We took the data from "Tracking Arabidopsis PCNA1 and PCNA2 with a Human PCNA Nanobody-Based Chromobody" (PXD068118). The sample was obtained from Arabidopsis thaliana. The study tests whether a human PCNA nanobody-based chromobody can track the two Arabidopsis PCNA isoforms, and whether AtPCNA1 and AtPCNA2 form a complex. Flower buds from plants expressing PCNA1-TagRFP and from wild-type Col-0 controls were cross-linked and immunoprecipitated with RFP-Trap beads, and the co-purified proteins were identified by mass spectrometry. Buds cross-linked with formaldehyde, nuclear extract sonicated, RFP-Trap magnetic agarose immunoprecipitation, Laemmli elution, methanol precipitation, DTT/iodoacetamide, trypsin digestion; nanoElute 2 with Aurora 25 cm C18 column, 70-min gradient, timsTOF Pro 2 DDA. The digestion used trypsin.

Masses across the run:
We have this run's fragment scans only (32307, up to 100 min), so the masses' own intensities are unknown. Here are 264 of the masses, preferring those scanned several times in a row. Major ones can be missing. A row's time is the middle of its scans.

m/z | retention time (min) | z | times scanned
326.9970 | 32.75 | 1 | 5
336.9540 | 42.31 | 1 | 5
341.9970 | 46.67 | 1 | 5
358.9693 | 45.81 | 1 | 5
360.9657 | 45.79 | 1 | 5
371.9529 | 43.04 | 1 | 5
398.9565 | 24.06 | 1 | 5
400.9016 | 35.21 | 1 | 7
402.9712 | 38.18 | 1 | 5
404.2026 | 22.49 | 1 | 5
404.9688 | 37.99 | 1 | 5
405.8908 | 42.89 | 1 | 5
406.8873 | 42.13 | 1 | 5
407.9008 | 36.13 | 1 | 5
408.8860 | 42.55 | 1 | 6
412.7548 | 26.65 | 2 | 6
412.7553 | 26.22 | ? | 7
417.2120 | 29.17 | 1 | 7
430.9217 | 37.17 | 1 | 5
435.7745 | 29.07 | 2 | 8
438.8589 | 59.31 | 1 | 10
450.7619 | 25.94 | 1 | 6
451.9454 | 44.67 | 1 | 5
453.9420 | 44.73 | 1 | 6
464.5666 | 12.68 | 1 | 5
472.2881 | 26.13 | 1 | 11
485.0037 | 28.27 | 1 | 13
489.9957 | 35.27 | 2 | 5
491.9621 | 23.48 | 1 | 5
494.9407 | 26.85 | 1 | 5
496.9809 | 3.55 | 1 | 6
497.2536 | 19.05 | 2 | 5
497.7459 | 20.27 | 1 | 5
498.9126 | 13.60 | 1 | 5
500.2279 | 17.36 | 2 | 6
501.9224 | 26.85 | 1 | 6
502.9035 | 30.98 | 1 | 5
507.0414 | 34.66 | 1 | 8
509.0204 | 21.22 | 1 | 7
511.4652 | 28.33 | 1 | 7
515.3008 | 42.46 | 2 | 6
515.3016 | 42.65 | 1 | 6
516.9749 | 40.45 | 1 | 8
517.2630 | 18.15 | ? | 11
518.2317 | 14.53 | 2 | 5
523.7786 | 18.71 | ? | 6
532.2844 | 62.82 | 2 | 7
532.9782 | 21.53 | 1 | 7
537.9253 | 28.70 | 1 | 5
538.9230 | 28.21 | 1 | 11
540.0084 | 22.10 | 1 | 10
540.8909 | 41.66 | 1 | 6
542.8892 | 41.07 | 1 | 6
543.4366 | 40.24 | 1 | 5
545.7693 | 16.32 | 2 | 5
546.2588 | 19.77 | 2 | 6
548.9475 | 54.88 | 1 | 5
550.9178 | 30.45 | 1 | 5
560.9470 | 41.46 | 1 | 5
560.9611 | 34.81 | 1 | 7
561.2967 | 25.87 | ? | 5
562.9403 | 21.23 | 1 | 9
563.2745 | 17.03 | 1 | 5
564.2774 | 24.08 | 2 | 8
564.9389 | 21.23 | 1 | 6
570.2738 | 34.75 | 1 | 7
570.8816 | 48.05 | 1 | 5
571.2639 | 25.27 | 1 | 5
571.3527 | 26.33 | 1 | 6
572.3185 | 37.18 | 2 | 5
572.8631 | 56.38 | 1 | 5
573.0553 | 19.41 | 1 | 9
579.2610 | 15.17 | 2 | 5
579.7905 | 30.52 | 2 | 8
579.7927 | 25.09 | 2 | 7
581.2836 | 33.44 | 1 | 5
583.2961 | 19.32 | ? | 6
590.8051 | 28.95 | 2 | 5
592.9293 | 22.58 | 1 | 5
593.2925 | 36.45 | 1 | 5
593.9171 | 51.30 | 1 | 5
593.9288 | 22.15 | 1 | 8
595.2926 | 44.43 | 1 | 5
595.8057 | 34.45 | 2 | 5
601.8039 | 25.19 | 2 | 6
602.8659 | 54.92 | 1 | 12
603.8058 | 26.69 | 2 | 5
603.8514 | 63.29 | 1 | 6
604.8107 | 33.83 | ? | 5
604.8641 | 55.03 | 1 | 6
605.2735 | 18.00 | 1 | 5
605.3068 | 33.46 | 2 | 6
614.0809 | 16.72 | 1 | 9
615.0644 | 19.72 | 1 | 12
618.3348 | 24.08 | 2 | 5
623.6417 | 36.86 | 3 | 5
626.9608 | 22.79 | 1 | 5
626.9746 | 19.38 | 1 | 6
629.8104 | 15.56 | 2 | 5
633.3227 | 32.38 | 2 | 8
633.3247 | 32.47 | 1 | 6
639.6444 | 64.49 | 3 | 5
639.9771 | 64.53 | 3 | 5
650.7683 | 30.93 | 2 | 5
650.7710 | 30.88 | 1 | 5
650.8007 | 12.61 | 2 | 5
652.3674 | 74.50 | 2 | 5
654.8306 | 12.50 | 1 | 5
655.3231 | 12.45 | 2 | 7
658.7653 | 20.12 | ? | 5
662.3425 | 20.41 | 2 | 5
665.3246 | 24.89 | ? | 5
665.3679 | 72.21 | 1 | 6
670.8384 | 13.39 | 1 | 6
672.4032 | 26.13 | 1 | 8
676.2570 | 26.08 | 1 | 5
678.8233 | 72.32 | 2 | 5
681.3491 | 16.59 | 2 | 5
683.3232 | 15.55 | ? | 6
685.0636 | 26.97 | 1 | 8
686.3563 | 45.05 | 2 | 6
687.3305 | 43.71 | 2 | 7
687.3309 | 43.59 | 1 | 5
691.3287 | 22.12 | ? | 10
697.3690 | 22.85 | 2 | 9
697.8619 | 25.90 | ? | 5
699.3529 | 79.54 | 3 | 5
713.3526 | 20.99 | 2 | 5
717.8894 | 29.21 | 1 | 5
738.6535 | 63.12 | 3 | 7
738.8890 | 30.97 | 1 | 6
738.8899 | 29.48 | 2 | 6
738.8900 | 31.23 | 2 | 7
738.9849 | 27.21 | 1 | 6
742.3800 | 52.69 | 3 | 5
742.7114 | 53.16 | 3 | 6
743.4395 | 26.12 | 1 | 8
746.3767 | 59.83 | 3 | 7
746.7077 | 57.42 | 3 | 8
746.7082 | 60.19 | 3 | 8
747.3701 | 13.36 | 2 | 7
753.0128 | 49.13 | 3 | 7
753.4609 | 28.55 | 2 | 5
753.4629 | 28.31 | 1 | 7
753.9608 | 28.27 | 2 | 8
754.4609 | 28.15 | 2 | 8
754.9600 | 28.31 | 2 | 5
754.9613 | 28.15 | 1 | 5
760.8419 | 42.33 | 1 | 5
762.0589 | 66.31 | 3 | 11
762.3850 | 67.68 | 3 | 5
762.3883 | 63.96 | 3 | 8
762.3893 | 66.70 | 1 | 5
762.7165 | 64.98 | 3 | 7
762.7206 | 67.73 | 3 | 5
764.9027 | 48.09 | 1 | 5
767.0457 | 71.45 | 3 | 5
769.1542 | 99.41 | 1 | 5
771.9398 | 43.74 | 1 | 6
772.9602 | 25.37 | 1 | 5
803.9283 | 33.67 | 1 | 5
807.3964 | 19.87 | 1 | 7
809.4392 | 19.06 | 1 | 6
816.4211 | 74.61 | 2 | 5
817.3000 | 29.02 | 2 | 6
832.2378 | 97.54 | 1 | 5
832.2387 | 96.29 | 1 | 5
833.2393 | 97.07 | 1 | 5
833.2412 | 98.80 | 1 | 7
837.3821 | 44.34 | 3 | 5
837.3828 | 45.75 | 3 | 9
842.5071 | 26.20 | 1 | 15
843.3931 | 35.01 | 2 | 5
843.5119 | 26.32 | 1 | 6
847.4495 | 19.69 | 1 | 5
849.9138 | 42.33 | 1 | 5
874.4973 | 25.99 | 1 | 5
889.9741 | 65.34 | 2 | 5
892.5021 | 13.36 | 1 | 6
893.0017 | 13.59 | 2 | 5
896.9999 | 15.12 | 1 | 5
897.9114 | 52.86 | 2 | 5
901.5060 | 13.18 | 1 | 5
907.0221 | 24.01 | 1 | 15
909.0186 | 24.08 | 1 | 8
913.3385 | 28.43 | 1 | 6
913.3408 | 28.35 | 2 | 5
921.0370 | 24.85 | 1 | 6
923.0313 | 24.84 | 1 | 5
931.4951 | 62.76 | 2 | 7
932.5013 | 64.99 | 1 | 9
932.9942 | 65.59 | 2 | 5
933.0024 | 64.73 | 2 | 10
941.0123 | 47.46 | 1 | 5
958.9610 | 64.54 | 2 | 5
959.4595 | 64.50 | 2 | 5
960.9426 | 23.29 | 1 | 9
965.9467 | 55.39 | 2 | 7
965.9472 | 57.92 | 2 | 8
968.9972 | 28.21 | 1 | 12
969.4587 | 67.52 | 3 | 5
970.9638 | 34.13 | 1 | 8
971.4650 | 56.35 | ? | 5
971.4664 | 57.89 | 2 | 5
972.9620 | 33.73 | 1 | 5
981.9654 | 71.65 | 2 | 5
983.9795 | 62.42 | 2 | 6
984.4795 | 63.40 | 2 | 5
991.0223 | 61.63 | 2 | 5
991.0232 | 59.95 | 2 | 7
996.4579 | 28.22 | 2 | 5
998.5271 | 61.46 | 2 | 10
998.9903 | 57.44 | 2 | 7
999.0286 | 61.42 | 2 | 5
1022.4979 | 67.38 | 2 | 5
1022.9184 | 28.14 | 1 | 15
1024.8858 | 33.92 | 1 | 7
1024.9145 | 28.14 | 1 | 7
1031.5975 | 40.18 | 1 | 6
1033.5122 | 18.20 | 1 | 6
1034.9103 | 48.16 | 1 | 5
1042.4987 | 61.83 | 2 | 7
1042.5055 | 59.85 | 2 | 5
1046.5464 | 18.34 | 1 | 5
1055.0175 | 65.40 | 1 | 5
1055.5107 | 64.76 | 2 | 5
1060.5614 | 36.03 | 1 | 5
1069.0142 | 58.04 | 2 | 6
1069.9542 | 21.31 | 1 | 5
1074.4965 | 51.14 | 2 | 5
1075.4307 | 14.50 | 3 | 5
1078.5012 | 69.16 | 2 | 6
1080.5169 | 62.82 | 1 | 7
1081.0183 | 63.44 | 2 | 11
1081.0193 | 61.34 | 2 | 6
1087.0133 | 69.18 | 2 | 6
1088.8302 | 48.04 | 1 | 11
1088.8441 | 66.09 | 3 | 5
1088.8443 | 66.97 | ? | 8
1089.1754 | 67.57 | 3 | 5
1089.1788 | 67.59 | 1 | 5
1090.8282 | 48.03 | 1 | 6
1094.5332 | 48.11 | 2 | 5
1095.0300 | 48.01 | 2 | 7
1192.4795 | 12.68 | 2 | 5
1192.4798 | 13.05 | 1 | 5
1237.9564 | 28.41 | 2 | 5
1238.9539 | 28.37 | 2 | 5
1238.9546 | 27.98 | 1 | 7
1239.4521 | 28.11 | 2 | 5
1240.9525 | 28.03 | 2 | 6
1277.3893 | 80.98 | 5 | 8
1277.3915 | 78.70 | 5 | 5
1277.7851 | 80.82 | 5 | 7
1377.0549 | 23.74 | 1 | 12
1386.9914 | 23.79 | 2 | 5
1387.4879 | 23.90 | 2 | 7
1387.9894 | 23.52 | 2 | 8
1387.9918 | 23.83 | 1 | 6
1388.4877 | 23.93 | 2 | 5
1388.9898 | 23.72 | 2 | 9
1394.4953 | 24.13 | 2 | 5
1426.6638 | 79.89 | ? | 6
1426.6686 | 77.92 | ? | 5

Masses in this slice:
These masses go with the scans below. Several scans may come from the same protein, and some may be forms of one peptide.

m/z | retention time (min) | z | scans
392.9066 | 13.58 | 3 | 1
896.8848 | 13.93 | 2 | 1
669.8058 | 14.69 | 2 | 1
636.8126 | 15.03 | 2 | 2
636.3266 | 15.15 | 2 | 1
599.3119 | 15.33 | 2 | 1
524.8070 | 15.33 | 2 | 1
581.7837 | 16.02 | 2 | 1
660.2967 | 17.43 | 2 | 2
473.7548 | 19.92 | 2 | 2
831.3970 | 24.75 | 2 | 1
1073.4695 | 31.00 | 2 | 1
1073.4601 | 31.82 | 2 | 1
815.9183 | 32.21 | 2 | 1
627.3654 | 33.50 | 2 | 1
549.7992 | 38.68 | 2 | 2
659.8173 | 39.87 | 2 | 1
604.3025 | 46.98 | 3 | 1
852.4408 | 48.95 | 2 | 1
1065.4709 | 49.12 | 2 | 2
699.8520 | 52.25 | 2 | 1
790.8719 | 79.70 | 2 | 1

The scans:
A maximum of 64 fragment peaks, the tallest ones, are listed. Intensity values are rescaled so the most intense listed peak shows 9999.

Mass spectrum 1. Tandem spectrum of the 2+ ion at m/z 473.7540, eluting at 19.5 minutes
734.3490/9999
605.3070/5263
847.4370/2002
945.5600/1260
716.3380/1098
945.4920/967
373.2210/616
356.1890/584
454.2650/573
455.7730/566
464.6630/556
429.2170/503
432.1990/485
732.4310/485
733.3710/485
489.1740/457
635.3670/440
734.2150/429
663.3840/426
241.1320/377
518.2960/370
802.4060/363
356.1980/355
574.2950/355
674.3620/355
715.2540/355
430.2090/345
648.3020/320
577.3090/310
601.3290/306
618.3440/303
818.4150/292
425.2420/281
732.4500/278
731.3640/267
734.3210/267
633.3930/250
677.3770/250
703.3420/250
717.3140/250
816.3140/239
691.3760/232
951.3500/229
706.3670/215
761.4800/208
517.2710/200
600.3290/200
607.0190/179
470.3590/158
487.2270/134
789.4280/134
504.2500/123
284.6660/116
Ion assignments: 373.2210 = y3; 605.3070 = y5; 734.3490 = y6; 847.4370 = y7; 574.2950 = b5; 356.1890 = y3-NH3; 487.2270 = y4-NH3; 716.3380 = y6-H2O; 717.3140 = y6-NH3; 425.2420 = b4-H2O
Putative IDs: {"VLETMPTR": "high"}
From: Large ribosomal subunit protein uL10c (RPL10, Q9FY50)

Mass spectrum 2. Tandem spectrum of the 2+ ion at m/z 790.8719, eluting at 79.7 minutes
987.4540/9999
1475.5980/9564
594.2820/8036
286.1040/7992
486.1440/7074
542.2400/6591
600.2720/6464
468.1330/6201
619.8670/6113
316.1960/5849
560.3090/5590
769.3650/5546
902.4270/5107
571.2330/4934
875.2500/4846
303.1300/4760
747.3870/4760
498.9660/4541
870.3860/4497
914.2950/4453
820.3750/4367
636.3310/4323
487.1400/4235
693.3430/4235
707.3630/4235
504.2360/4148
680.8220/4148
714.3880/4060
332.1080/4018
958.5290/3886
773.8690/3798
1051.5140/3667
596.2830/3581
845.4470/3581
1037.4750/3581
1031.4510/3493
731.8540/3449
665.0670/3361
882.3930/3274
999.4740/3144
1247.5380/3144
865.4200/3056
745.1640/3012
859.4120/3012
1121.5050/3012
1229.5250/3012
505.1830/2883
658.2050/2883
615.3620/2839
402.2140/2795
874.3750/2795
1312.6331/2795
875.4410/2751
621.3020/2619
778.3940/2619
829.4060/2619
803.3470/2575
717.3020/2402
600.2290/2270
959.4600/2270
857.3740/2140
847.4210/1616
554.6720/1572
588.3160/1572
Ion assignments: 594.2820 = y5; 707.3630 = y6; 778.3940 = y7; 865.4200 = y8; 332.1080 = b3; 803.3470 = b8; 874.3750 = b9; 987.4540 = b10; 1247.5380 = b12; 847.4210 = y8-H2O; 486.1440 = b5-H2O; 487.1400 = b5-NH3; 1229.5250 = b12-H2O; 959.4600 = a10
Putative IDs: {"ESN[+0.9840]GDIVSAIMELTT": "medium"}
From: Nascent polypeptide-associated complex subunit alpha-like protein 4 (At4g10480, Q9SZY1), if the peptide is right

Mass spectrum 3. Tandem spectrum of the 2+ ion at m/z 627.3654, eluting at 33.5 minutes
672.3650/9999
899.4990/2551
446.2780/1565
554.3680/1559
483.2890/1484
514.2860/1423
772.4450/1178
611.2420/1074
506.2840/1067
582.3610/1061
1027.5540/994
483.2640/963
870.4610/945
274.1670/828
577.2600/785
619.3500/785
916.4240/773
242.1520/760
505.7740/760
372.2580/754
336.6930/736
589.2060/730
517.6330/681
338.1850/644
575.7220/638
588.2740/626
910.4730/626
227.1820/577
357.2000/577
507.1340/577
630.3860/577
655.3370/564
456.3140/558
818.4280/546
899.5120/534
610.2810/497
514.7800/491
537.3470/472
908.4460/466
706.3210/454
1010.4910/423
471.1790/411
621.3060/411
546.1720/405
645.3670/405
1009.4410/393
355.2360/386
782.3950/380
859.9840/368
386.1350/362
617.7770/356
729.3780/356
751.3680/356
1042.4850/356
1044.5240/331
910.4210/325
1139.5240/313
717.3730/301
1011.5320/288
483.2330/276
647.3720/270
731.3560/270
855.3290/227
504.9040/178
Ion assignments: 446.2780 = y4; 672.3650 = y6; 336.6930 = y6^2; 899.4990 = y8; 1027.5540 = y9; 514.2860 = y9^2; 355.2360 = b3; 483.2890 = b4; 582.3610 = b5; 655.3370 = y6-NH3; 505.7740 = y9-NH3^2; 554.3680 = a5; 242.1520 = IQ internal
Putative IDs: {"LIQQVPEGLTR": "high"}
From: CRS2-associated factor 1, chloroplastic (At2g20020, Q9SL79)

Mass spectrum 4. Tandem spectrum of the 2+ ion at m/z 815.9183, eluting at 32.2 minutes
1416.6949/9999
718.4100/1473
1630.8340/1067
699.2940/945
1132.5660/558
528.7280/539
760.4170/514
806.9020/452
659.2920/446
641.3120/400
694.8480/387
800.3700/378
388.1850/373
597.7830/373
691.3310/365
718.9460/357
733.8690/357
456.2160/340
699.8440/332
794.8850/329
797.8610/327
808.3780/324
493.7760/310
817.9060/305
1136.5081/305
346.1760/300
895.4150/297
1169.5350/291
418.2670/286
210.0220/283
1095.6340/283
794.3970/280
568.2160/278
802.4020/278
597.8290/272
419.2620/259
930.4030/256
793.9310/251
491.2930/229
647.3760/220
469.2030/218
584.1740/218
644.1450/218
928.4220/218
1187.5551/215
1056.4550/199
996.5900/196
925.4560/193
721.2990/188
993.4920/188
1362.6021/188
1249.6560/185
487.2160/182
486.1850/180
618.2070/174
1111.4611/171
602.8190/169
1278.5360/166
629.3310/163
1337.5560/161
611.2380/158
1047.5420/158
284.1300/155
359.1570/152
Ion assignments: 418.2670 = y4; 647.3760 = y7; 718.4100 = y8; 1416.6949 = y15; 699.8440 = y15-H2O^2; 895.4150 = b9-H2O; 806.9020 = prec-H2O^2; 1630.8340 = prec
Putative IDs: {"TLPADSNN[+0.9840]VASAAGITK": "very low", "TLPADSN[+0.9840]NVASAAGITK": "very low"}
The peaks do not settle the modification site.
From: YTH domain-containing protein ECT2 (ECT2, Q9LJE5), if the peptide is right

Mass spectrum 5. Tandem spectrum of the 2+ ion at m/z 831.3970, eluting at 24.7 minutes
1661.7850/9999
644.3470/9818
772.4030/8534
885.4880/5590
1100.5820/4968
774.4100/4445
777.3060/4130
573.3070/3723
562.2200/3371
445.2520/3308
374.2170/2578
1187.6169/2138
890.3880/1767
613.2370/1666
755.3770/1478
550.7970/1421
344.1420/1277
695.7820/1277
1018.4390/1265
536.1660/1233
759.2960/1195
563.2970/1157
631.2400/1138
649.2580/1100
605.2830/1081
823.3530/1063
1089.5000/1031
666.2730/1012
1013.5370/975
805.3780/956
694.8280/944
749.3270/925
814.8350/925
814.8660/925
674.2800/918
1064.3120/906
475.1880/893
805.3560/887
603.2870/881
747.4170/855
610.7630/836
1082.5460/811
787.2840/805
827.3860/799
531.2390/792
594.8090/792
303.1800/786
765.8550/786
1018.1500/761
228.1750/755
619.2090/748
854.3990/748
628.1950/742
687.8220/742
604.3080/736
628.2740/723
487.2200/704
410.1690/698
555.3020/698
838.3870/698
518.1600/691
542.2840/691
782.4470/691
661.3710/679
Ion assignments: 303.1800 = y2; 374.2170 = y3; 445.2520 = y4; 573.3070 = y5; 644.3470 = y6; 772.4030 = y7; 885.4880 = y8; 1013.5370 = y9; 1100.5820 = y10; 550.7970 = y10^2; 1187.6169 = y11; 344.1420 = b3; 475.1880 = b4; 562.2200 = b5; 649.2580 = b6; 777.3060 = b7; 890.3880 = b8; 1018.4390 = b9; 1089.5000 = b10; 755.3770 = y7-NH3; 542.2840 = y10-NH3^2; 765.8550 = y14-H2O^2; 631.2400 = b6-H2O; 759.2960 = b7-H2O; 1661.7850 = prec
Putative IDs: {"IDDMSSQLQAQAAQR": "high"}
From: Nascent polypeptide-associated complex subunit alpha-like protein 4 (At4g10480, Q9SZY1)

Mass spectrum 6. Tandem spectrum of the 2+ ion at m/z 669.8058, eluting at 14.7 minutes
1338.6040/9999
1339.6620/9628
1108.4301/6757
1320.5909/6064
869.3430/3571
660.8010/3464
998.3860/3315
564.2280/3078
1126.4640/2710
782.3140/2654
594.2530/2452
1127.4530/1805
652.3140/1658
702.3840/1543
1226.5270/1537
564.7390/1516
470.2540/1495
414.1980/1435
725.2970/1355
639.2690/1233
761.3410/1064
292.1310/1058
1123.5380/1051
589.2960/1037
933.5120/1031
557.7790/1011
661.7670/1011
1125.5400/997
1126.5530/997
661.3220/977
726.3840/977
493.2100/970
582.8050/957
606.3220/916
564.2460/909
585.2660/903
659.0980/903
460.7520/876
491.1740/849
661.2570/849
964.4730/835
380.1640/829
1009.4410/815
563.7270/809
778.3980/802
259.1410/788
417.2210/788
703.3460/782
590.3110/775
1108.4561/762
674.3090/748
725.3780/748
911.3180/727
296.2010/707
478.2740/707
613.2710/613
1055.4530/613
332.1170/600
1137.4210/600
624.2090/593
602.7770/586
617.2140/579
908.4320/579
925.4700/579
Ion assignments: 493.2100 = y4; 594.2530 = y5; 725.2970 = y6; 782.3140 = y7; 869.3430 = y8; 998.3860 = y9; 1126.4640 = y10; 563.7270 = y10^2; 613.2710 = y11^2; 470.2540 = b4; 1108.4301 = y10-H2O; 660.8010 = prec-H2O^2; 1338.6040 = prec
Putative IDs: {"LVQESGMTADC[+57.0215]K": "high"}
From: Pentatricopeptide repeat-containing protein MRL1, chloroplastic (MRL1, Q0WLC6)

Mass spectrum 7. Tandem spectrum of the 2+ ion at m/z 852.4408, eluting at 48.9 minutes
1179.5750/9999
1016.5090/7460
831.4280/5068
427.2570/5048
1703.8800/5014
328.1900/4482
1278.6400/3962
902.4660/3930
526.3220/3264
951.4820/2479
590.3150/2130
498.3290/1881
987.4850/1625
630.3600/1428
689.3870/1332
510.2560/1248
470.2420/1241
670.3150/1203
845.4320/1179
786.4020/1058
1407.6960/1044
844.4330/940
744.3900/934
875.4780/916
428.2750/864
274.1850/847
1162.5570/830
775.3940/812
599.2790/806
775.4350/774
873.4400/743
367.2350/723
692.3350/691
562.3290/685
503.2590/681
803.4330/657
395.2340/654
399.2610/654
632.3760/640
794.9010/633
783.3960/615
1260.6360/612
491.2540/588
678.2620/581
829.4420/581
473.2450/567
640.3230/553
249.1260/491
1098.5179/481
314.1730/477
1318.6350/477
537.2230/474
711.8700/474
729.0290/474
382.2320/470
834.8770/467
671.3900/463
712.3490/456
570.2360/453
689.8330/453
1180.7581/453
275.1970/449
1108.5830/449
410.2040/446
Ion assignments: 470.2420 = y4; 599.2790 = y5; 670.3150 = y6; 783.3960 = y7; 951.4820 = y9; 711.8700 = y14^2; 395.2340 = b4; 510.2560 = b5; 367.2350 = a4
Putative IDs: {"Q[-17.0265]VALDSGVPAIAEHEGK": "very low"}
From: DNA-directed RNA polymerase subunit beta (rpoB, P50546), if the peptide is right

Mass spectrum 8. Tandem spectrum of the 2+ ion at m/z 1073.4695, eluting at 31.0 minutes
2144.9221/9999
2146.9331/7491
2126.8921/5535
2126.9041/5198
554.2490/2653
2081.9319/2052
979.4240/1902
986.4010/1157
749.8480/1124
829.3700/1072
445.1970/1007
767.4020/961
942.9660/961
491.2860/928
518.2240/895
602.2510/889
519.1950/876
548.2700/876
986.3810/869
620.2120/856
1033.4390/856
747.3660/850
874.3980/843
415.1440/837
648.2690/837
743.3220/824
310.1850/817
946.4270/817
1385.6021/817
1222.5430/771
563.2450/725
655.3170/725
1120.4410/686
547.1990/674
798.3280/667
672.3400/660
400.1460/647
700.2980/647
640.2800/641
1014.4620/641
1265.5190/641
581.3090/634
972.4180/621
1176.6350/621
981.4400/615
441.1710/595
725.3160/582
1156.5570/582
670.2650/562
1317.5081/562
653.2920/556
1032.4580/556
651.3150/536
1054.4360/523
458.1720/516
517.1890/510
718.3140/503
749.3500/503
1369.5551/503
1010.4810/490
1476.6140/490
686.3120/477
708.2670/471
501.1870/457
Ion assignments: 554.2490 = y4; 1010.4810 = y8; 1385.6021 = y11; 749.8480 = y12^2; 518.2240 = b5; 874.3980 = b8; 743.3220 = b7-NH3
Putative IDs: {"TSQNSELNNM[+15.9949]Q[+0.9840]DLVEDYK selected as M+1": "low", "TSQNSELNN[+0.9840]M[+15.9949]QDLVEDYK selected as M+1": "very low", "TSQNSELNN[+0.9840]M[+15.9949]Q[+0.9840]DLVEDYK": "very low"}
Deamidation and a 13C precursor both add about 1 Da.
From: Keratin, type II cytoskeletal 2 epidermal (KRT2, P35908, Homo sapiens) (or a close relative), a common contaminant, if the peptide is right

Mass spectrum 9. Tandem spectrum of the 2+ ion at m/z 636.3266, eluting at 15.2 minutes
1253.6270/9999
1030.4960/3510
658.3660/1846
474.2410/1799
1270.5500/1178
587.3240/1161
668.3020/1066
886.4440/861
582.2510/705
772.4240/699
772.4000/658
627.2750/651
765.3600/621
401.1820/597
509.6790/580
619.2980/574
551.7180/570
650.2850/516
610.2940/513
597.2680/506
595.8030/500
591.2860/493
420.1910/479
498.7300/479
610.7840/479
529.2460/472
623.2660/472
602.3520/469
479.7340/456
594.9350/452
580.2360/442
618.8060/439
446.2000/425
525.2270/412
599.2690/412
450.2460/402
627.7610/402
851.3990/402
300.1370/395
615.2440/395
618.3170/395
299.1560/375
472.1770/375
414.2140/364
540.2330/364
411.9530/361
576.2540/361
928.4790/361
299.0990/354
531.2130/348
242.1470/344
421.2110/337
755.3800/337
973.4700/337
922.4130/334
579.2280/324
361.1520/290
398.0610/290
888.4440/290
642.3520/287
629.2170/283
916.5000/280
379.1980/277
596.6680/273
Ion assignments: 474.2410 = y4; 587.3240 = y5; 658.3660 = y6; 772.4000 = y7; 886.4440 = y8; 973.4700 = y9; 1030.4960 = y10; 242.1470 = b2; 755.3800 = y7-NH3; 597.2680 = b6-NH3; 668.3020 = b7-NH3
Putative IDs: {"QLGSNNALNNAR": "high"}
From: Small ribosomal subunit protein uS5c (rps5, P93014)

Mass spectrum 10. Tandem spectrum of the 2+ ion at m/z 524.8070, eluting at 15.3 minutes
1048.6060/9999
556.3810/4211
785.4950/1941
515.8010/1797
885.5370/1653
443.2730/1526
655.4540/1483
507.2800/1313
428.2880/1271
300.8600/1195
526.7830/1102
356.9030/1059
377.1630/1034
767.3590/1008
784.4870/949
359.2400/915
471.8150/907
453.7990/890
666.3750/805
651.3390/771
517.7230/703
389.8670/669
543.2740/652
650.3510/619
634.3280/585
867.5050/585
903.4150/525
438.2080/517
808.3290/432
Ion assignments: 428.2880 = y4; 556.3810 = y5; 655.4540 = y6; 784.4870 = y7; 885.5370 = y8; 443.2730 = y8^2; 515.8010 = prec-H2O^2; 1048.6060 = prec
Putative IDs: {"YTEVKPALK": "high"}
From: 5-methyltetrahydropteroyltriglutamate--homocysteine methyltransferase 1 (MS1, O50008) (or a close relative)

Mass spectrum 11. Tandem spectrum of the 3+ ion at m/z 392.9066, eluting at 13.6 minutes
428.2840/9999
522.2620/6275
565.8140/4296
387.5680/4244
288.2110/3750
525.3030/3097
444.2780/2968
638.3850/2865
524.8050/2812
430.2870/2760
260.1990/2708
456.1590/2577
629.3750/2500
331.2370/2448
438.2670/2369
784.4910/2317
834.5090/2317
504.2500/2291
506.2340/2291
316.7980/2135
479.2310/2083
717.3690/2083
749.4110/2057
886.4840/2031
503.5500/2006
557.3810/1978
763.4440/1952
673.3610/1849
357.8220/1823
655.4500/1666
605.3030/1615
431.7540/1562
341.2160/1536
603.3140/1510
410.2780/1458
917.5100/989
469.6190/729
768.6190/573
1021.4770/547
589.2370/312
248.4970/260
Compared with scan 10, this peptide measures about 128.10 Da heavier. Shared peaks include scan 10's y4, y6 and y7.
Ion assignments: 260.1990 = y2; 331.2370 = y3; 428.2840 = y4; 655.4500 = y6; 784.4910 = y7; 524.8050 = y9^2; 522.2620 = b4; 749.4110 = b6; 917.5100 = b8; 410.2780 = y4-H2O; 504.2500 = b4-H2O; 603.3140 = b5-H2O; 525.3030 = y9^2 M+1
Putative IDs: {"KYTEVKPALK": "high"}
From: 5-methyltetrahydropteroyltriglutamate--homocysteine methyltransferase 1 (MS1, O50008) (or a close relative)

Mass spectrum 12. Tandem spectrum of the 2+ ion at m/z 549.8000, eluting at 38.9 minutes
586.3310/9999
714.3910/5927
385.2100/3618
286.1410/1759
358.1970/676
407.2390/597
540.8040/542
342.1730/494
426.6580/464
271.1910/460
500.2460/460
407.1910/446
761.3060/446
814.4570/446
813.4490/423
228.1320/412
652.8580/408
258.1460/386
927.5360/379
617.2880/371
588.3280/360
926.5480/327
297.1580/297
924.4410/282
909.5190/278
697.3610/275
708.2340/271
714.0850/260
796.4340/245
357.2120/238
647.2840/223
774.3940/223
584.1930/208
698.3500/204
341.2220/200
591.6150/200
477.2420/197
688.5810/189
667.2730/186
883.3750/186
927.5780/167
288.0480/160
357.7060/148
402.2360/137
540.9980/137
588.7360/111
Ion assignments: 586.3310 = y5; 714.3910 = y6; 813.4490 = y7; 407.2390 = y7^2; 286.1410 = b3; 385.2100 = b4; 697.3610 = y6-NH3; 796.4340 = y7-NH3; 258.1460 = a3; 357.2120 = a4; 814.4570 = y7 M+1
Putative IDs: {"GLDVQDPARK": "very low"}
From: U-box domain-containing protein 5 (PUB5, O23225), if the peptide is right

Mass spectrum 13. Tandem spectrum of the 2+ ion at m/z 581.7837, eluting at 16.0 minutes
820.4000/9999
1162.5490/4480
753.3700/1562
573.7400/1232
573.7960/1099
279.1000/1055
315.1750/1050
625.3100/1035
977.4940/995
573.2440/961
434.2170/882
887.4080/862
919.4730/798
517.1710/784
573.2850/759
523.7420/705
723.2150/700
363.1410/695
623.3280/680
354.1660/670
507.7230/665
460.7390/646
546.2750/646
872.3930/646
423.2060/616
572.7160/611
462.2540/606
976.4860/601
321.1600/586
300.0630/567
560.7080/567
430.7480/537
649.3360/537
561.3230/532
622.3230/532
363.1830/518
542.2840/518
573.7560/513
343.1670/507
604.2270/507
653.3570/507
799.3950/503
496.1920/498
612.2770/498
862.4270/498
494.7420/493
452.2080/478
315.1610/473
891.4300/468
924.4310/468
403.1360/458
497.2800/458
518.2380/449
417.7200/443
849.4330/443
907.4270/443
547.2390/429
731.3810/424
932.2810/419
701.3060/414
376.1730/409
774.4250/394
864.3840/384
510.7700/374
Ion assignments: 363.1830 = y3; 462.2540 = y4; 561.3230 = y5; 820.4000 = y8; 919.4730 = y9; 976.4860 = y10; 701.3060 = b8; 887.4080 = b10; 1162.5490 = prec
Putative IDs: {"N[+0.9840]AGVN[+0.9840]GSVVSEK": "fairly high"}
From: Chaperonin 60 subunit beta 1, chloroplastic (CPN60B1, P21240) (or a close relative)

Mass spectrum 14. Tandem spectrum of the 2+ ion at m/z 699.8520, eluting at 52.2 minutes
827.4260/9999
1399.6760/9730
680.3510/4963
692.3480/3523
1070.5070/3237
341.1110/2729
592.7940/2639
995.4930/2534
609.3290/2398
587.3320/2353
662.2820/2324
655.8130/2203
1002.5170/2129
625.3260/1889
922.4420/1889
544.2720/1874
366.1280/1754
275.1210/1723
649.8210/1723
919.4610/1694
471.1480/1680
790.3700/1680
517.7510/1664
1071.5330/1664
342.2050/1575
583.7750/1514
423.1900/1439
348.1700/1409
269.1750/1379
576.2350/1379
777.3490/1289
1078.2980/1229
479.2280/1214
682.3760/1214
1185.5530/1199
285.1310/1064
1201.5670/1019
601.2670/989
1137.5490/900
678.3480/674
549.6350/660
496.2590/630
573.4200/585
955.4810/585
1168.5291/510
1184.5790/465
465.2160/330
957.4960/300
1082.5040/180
Ion assignments: 609.3290 = y5; 680.3510 = y6; 827.4260 = y7; 955.4810 = y8; 1070.5070 = y9; 790.3700 = b7; 1137.5490 = b10; 583.7750 = y10-H2O^2
Putative IDs: {"TLNN[+0.9840]QFASFIDK": "fairly high", "TLN[+0.9840]NQFASFIDK": "very low"}
The peaks do not settle the modification site.

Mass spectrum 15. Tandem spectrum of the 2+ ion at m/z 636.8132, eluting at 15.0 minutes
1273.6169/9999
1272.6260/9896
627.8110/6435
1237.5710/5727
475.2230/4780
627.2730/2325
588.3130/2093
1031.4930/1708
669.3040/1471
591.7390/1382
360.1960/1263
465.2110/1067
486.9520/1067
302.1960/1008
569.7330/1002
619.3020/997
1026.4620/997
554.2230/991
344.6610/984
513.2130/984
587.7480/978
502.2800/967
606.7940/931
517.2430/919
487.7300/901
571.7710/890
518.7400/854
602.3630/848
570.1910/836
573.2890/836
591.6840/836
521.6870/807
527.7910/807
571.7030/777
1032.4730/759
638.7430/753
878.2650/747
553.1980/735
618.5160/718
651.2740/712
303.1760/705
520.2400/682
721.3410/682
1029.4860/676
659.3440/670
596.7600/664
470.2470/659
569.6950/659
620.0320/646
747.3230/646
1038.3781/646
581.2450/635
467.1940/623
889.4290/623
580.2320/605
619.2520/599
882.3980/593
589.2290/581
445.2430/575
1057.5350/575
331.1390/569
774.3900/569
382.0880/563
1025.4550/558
Ion assignments: 360.1960 = y3; 475.2230 = y4; 588.3130 = y5; 659.3440 = y6; 487.7300 = y9^2; 1031.4930 = y10; 627.8110 = prec-H2O^2; 1272.6260 = prec
Putative IDs: {"QLGSNNALN[+0.9840]NAR": "high"}
From: Small ribosomal subunit protein uS5c (rps5, P93014)

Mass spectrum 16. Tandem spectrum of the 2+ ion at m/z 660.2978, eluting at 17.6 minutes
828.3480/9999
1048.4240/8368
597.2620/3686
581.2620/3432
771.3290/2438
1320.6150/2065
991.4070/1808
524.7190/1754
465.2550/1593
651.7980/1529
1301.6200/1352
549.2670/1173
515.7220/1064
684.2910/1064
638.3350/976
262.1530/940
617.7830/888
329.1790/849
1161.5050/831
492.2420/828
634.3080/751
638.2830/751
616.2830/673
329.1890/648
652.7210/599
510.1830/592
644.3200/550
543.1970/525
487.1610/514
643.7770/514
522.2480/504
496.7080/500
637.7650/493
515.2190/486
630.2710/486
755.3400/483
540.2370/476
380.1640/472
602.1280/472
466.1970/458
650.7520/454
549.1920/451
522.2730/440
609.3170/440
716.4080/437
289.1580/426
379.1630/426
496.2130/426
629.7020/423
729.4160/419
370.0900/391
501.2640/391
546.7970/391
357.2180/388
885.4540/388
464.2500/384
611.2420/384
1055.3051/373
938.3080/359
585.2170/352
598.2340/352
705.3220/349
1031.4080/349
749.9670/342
Ion assignments: 262.1530 = y2; 540.2370 = y4; 597.2620 = y5; 684.2910 = y6; 771.3290 = y7; 828.3480 = y8; 991.4070 = y9; 496.2130 = y9^2; 1048.4240 = y10; 524.7190 = y10^2; 1161.5050 = y11; 581.2620 = y11^2; 329.1790 = b4; 492.2420 = b5; 549.2670 = b6; 1031.4080 = y10-NH3; 515.7220 = y10-H2O^2; 705.3220 = b8-H2O; 464.2500 = a5
Putative IDs: {"SALGYGSSGYDSR": "high"}
From: YTH domain-containing protein ECT2 (ECT2, Q9LJE5)

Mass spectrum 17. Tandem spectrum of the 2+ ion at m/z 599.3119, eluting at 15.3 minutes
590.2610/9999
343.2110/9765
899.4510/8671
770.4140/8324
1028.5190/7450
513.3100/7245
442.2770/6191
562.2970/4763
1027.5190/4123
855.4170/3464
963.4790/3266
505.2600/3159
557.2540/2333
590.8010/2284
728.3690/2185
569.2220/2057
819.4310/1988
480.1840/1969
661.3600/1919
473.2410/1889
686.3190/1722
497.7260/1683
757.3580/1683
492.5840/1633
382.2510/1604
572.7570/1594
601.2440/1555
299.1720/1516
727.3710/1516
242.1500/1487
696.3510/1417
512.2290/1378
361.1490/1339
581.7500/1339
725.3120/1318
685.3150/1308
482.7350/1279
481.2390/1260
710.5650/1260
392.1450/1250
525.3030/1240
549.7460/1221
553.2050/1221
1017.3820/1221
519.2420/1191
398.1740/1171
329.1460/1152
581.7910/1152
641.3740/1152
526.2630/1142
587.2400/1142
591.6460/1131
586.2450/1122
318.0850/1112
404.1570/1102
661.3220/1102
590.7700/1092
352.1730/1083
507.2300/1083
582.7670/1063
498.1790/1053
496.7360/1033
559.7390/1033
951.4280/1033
Ion assignments: 343.2110 = y3; 442.2770 = y4; 513.3100 = y5; 641.3740 = y6; 770.4140 = y7; 899.4510 = y8; 1027.5190 = y9; 299.1720 = b3; 557.2540 = b5; 685.3150 = b6; 855.4170 = b8; 505.2600 = y9-H2O^2; 562.2970 = y10-NH3^2; 590.8010 = prec-NH3^2; 242.1500 = IQ internal; 329.1460 = EQA internal
Putative IDs: {"GIQEEQAVPAR": "high"}
From: DNA-directed RNA polymerase subunit beta (rpoB, P50546)

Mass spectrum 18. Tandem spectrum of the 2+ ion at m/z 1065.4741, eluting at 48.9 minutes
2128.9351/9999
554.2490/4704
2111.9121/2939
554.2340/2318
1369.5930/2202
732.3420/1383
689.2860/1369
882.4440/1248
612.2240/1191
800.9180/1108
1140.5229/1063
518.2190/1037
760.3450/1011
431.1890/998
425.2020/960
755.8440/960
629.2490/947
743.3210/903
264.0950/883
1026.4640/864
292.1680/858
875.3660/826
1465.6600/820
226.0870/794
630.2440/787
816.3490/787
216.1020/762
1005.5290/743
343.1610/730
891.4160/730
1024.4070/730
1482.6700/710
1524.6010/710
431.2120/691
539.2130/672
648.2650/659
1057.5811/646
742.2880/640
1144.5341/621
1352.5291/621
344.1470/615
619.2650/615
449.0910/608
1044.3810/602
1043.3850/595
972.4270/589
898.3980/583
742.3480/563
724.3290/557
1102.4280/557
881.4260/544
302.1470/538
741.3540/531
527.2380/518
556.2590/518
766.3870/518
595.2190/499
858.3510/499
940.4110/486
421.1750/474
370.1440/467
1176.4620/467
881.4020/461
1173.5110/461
Ion assignments: 425.2020 = y3; 554.2490 = y4; 766.3870 = y6; 881.4260 = y7; 1140.5229 = y9; 1369.5930 = y11; 1482.6700 = y12; 431.1890 = b4; 518.2190 = b5; 760.3450 = b7; 875.3660 = b8; 619.2650 = y10-NH3^2; 1465.6600 = y12-NH3; 898.3980 = y15-NH3^2; 629.2490 = b6-H2O; 630.2440 = b6-NH3; 742.3480 = b7-H2O; 743.3210 = b7-NH3; 858.3510 = b8-NH3; 1102.4280 = b10-H2O; 2128.9351 = prec; 343.1610 = LN[+0.9840]N internal; 344.1470 = VED internal
Putative IDs: {"TSQNSELN[+0.9840]NMQDLVEDYK selected as M+1": "low", "TSQNSELNN[+0.9840]MQDLVEDYK selected as M+1": "very low"}
From: Keratin, type II cytoskeletal 2 epidermal (KRT2, P35908, Homo sapiens) (or a close relative), a common contaminant

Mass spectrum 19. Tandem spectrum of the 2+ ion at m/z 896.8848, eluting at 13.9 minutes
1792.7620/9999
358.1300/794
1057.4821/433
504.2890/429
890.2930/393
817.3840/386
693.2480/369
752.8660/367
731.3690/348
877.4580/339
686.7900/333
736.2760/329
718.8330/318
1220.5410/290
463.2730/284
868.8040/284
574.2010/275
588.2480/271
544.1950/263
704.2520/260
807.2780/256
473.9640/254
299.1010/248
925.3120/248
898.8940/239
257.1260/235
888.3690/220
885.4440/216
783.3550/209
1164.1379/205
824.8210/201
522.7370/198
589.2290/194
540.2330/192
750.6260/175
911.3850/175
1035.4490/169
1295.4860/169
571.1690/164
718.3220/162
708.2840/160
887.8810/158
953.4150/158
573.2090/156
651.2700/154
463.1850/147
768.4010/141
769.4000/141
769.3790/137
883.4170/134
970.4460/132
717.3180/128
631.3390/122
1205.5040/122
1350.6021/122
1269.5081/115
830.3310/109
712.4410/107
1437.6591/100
Ion assignments: 504.2890 = y4; 768.4010 = y6; 883.4170 = y7; 970.4460 = y8; 1057.4821 = y9; 1220.5410 = y10; 718.3220 = y12^2; 358.1300 = b3; 573.2090 = b5; 736.2760 = b6; 953.4150 = y8-NH3; 887.8810 = prec-H2O^2; 888.3690 = prec-NH3^2; 769.4000 = y6 M+1
Putative IDs: {"[+42.0106]-ADESQYSSDTYSNKR": "high"}
From: K Homology domain-containing protein (C24_LOCUS8841, A0A5S9X187)

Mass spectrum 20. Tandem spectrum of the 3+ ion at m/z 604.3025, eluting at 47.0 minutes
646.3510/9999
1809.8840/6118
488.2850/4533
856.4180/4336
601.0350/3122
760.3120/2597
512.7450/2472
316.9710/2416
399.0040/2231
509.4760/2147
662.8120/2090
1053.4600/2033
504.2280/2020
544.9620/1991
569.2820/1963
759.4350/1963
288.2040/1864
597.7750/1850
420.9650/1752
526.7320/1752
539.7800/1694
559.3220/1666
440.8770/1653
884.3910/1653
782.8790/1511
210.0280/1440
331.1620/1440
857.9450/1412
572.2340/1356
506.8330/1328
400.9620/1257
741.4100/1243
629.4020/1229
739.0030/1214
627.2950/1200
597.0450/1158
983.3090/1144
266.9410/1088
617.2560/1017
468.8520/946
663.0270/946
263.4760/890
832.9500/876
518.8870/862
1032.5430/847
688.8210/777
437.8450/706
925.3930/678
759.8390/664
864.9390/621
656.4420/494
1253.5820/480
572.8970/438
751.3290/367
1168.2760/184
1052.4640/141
Ion assignments: 288.2040 = y2; 488.2850 = y4; 559.3220 = y5; 646.3510 = y6; 759.4350 = y7; 539.7800 = y10^2; 782.8790 = y14^2; 856.4180 = y15^2; 1052.4640 = b9; 526.7320 = b9^2; 688.8210 = b13-H2O^2
Putative IDs: {"VFDKDQN[+0.9840]GFISAAELR": "fairly high"}
From: Calmodulin-6 (CAM6, Q03509) (or a close relative)

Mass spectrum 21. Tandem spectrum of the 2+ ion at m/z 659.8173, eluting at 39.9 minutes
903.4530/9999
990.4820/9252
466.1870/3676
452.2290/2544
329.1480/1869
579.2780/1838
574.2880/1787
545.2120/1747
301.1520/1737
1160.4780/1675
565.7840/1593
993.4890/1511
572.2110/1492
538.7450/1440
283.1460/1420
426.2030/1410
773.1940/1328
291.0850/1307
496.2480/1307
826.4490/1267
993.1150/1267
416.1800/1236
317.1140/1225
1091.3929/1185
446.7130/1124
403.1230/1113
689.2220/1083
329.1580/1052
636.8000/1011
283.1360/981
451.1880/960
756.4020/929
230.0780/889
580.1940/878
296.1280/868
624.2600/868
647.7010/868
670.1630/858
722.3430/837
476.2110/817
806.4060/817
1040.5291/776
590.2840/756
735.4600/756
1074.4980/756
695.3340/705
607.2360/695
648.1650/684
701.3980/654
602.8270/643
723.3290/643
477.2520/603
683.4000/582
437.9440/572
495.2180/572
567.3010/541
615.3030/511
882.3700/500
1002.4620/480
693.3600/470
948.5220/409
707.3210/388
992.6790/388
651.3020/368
Ion assignments: 466.1870 = y3; 579.2780 = y4; 806.4060 = y6; 903.4530 = y7; 452.2290 = y7^2; 990.4820 = y8; 230.0780 = b3; 329.1480 = b4; 416.1800 = b5; 495.2180 = b6-H2O; 722.3430 = b8-H2O; 723.3290 = b8-NH3; 301.1520 = a4; 651.3020 = prec-NH3^2
Putative IDs: {"GDGVSPNLIMC[+57.0215]R": "high"}
From: Pentatricopeptide repeat-containing protein MRL1, chloroplastic (MRL1, Q0WLC6)

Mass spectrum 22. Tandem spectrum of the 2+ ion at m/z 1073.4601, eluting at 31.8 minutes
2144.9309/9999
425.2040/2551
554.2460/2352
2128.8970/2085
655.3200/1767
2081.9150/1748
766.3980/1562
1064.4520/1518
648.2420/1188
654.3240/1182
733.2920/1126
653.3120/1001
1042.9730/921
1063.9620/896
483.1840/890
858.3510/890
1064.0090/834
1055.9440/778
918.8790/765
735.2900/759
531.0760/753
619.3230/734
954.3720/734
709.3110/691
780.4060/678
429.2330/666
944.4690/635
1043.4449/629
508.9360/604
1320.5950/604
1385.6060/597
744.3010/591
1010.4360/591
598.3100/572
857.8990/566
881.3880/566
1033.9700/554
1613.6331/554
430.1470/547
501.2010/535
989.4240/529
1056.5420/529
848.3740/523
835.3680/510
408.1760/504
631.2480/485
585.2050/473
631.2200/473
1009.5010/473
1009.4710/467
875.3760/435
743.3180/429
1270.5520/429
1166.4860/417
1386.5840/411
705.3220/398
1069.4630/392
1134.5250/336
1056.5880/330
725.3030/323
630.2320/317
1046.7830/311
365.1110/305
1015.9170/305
Ion assignments: 425.2040 = y3; 554.2460 = y4; 653.3120 = y5; 766.3980 = y6; 1009.4710 = y8; 1270.5520 = y10; 1385.6060 = y11; 648.2420 = b6; 408.1760 = y3-NH3; 501.2010 = b5-H2O; 630.2320 = b6-H2O; 631.2200 = b6-NH3; 743.3180 = b7-H2O; 744.3010 = b7-NH3; 858.3510 = b8-H2O; 1064.4520 = prec-H2O^2
Putative IDs: {"TSQN[+0.9840]SELN[+0.9840]NM[+15.9949]QDLVEDYK": "very low", "TSQ[+0.9840]NSELN[+0.9840]NM[+15.9949]QDLVEDYK": "very low", "TSQ[+0.9840]NSELNNM[+15.9949]QDLVEDYK selected as M+1": "very low", "TSQN[+0.9840]SELNN[+0.9840]M[+15.9949]QDLVEDYK": "very low"}
From: Keratin, type II cytoskeletal 2 epidermal (KRT2, P35908, Homo sapiens) (or a close relative), a common contaminant, if the peptide is right

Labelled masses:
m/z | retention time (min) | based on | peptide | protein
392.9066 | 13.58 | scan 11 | KYTEVKPALK | MS1 (or a close relative)
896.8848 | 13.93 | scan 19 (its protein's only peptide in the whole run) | [+42.0106]-ADESQYSSDTYSNKR | K Homology domain-containing protein (A0A5S9X187) (rests on one peptide)
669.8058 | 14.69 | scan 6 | LVQESGMTADC[+57.0215]K | MRL1
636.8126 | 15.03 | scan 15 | QLGSNNALN[+0.9840]NAR | rps5
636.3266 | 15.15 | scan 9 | QLGSNNALNNAR | rps5
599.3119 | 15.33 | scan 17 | GIQEEQAVPAR | rpoB
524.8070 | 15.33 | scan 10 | YTEVKPALK | MS1 (or a close relative)
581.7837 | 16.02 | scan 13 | N[+0.9840]AGVN[+0.9840]GSVVSEK | CPN60B1 (or a close relative)
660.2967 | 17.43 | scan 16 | SALGYGSSGYDSR | ECT2
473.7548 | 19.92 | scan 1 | VLETMPTR | RPL10
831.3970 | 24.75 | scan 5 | IDDMSSQLQAQAAQR | At4g10480
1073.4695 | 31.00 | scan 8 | TSQNSELNNM[+15.9949]Q[+0.9840]DLVEDYK selected as M+1 (only a guess) | KRT2 of Homo sapiens (or a close relative), a contaminant, if the peptide is right
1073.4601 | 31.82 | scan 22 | TSQN[+0.9840]SELN[+0.9840]NM[+15.9949]QDLVEDYK (only a guess) | KRT2 of Homo sapiens (or a close relative), a contaminant, if the peptide is right
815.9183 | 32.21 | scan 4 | TLPADSNN[+0.9840]VASAAGITK (only a guess) | ECT2, if the peptide is right
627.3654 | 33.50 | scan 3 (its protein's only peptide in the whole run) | LIQQVPEGLTR | At2g20020 (rests on one peptide)
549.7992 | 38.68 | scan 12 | GLDVQDPARK (only a guess) | PUB5, if the peptide is right
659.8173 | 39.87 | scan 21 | GDGVSPNLIMC[+57.0215]R | MRL1
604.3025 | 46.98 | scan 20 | VFDKDQN[+0.9840]GFISAAELR | CAM6 (or a close relative)
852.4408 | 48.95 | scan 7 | Q[-17.0265]VALDSGVPAIAEHEGK (only a guess) | rpoB, if the peptide is right
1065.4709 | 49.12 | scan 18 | TSQNSELN[+0.9840]NMQDLVEDYK selected as M+1 (uncertain) | KRT2 of Homo sapiens (or a close relative), a contaminant
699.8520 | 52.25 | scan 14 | TLNN[+0.9840]QFASFIDK (site uncertain) | -
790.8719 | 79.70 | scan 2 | ESN[+0.9840]GDIVSAIMELTT (uncertain) | At4g10480, if the peptide is right

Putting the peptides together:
- Scans 6 and 21: 2 peptides of Pentatricopeptide repeat-containing protein MRL1, chloroplastic (MRL1, Q0WLC6). These scans cover residues 492-503 and 812-823 of its 1089 residues.
- Scans 10 and 11: 2 peptides of 5-methyltetrahydropteroyltriglutamate--homocysteine methyltransferase 1 (MS1, O50008). These scans cover residues 739-748 of its 765 residues. Each could also come from a close relative.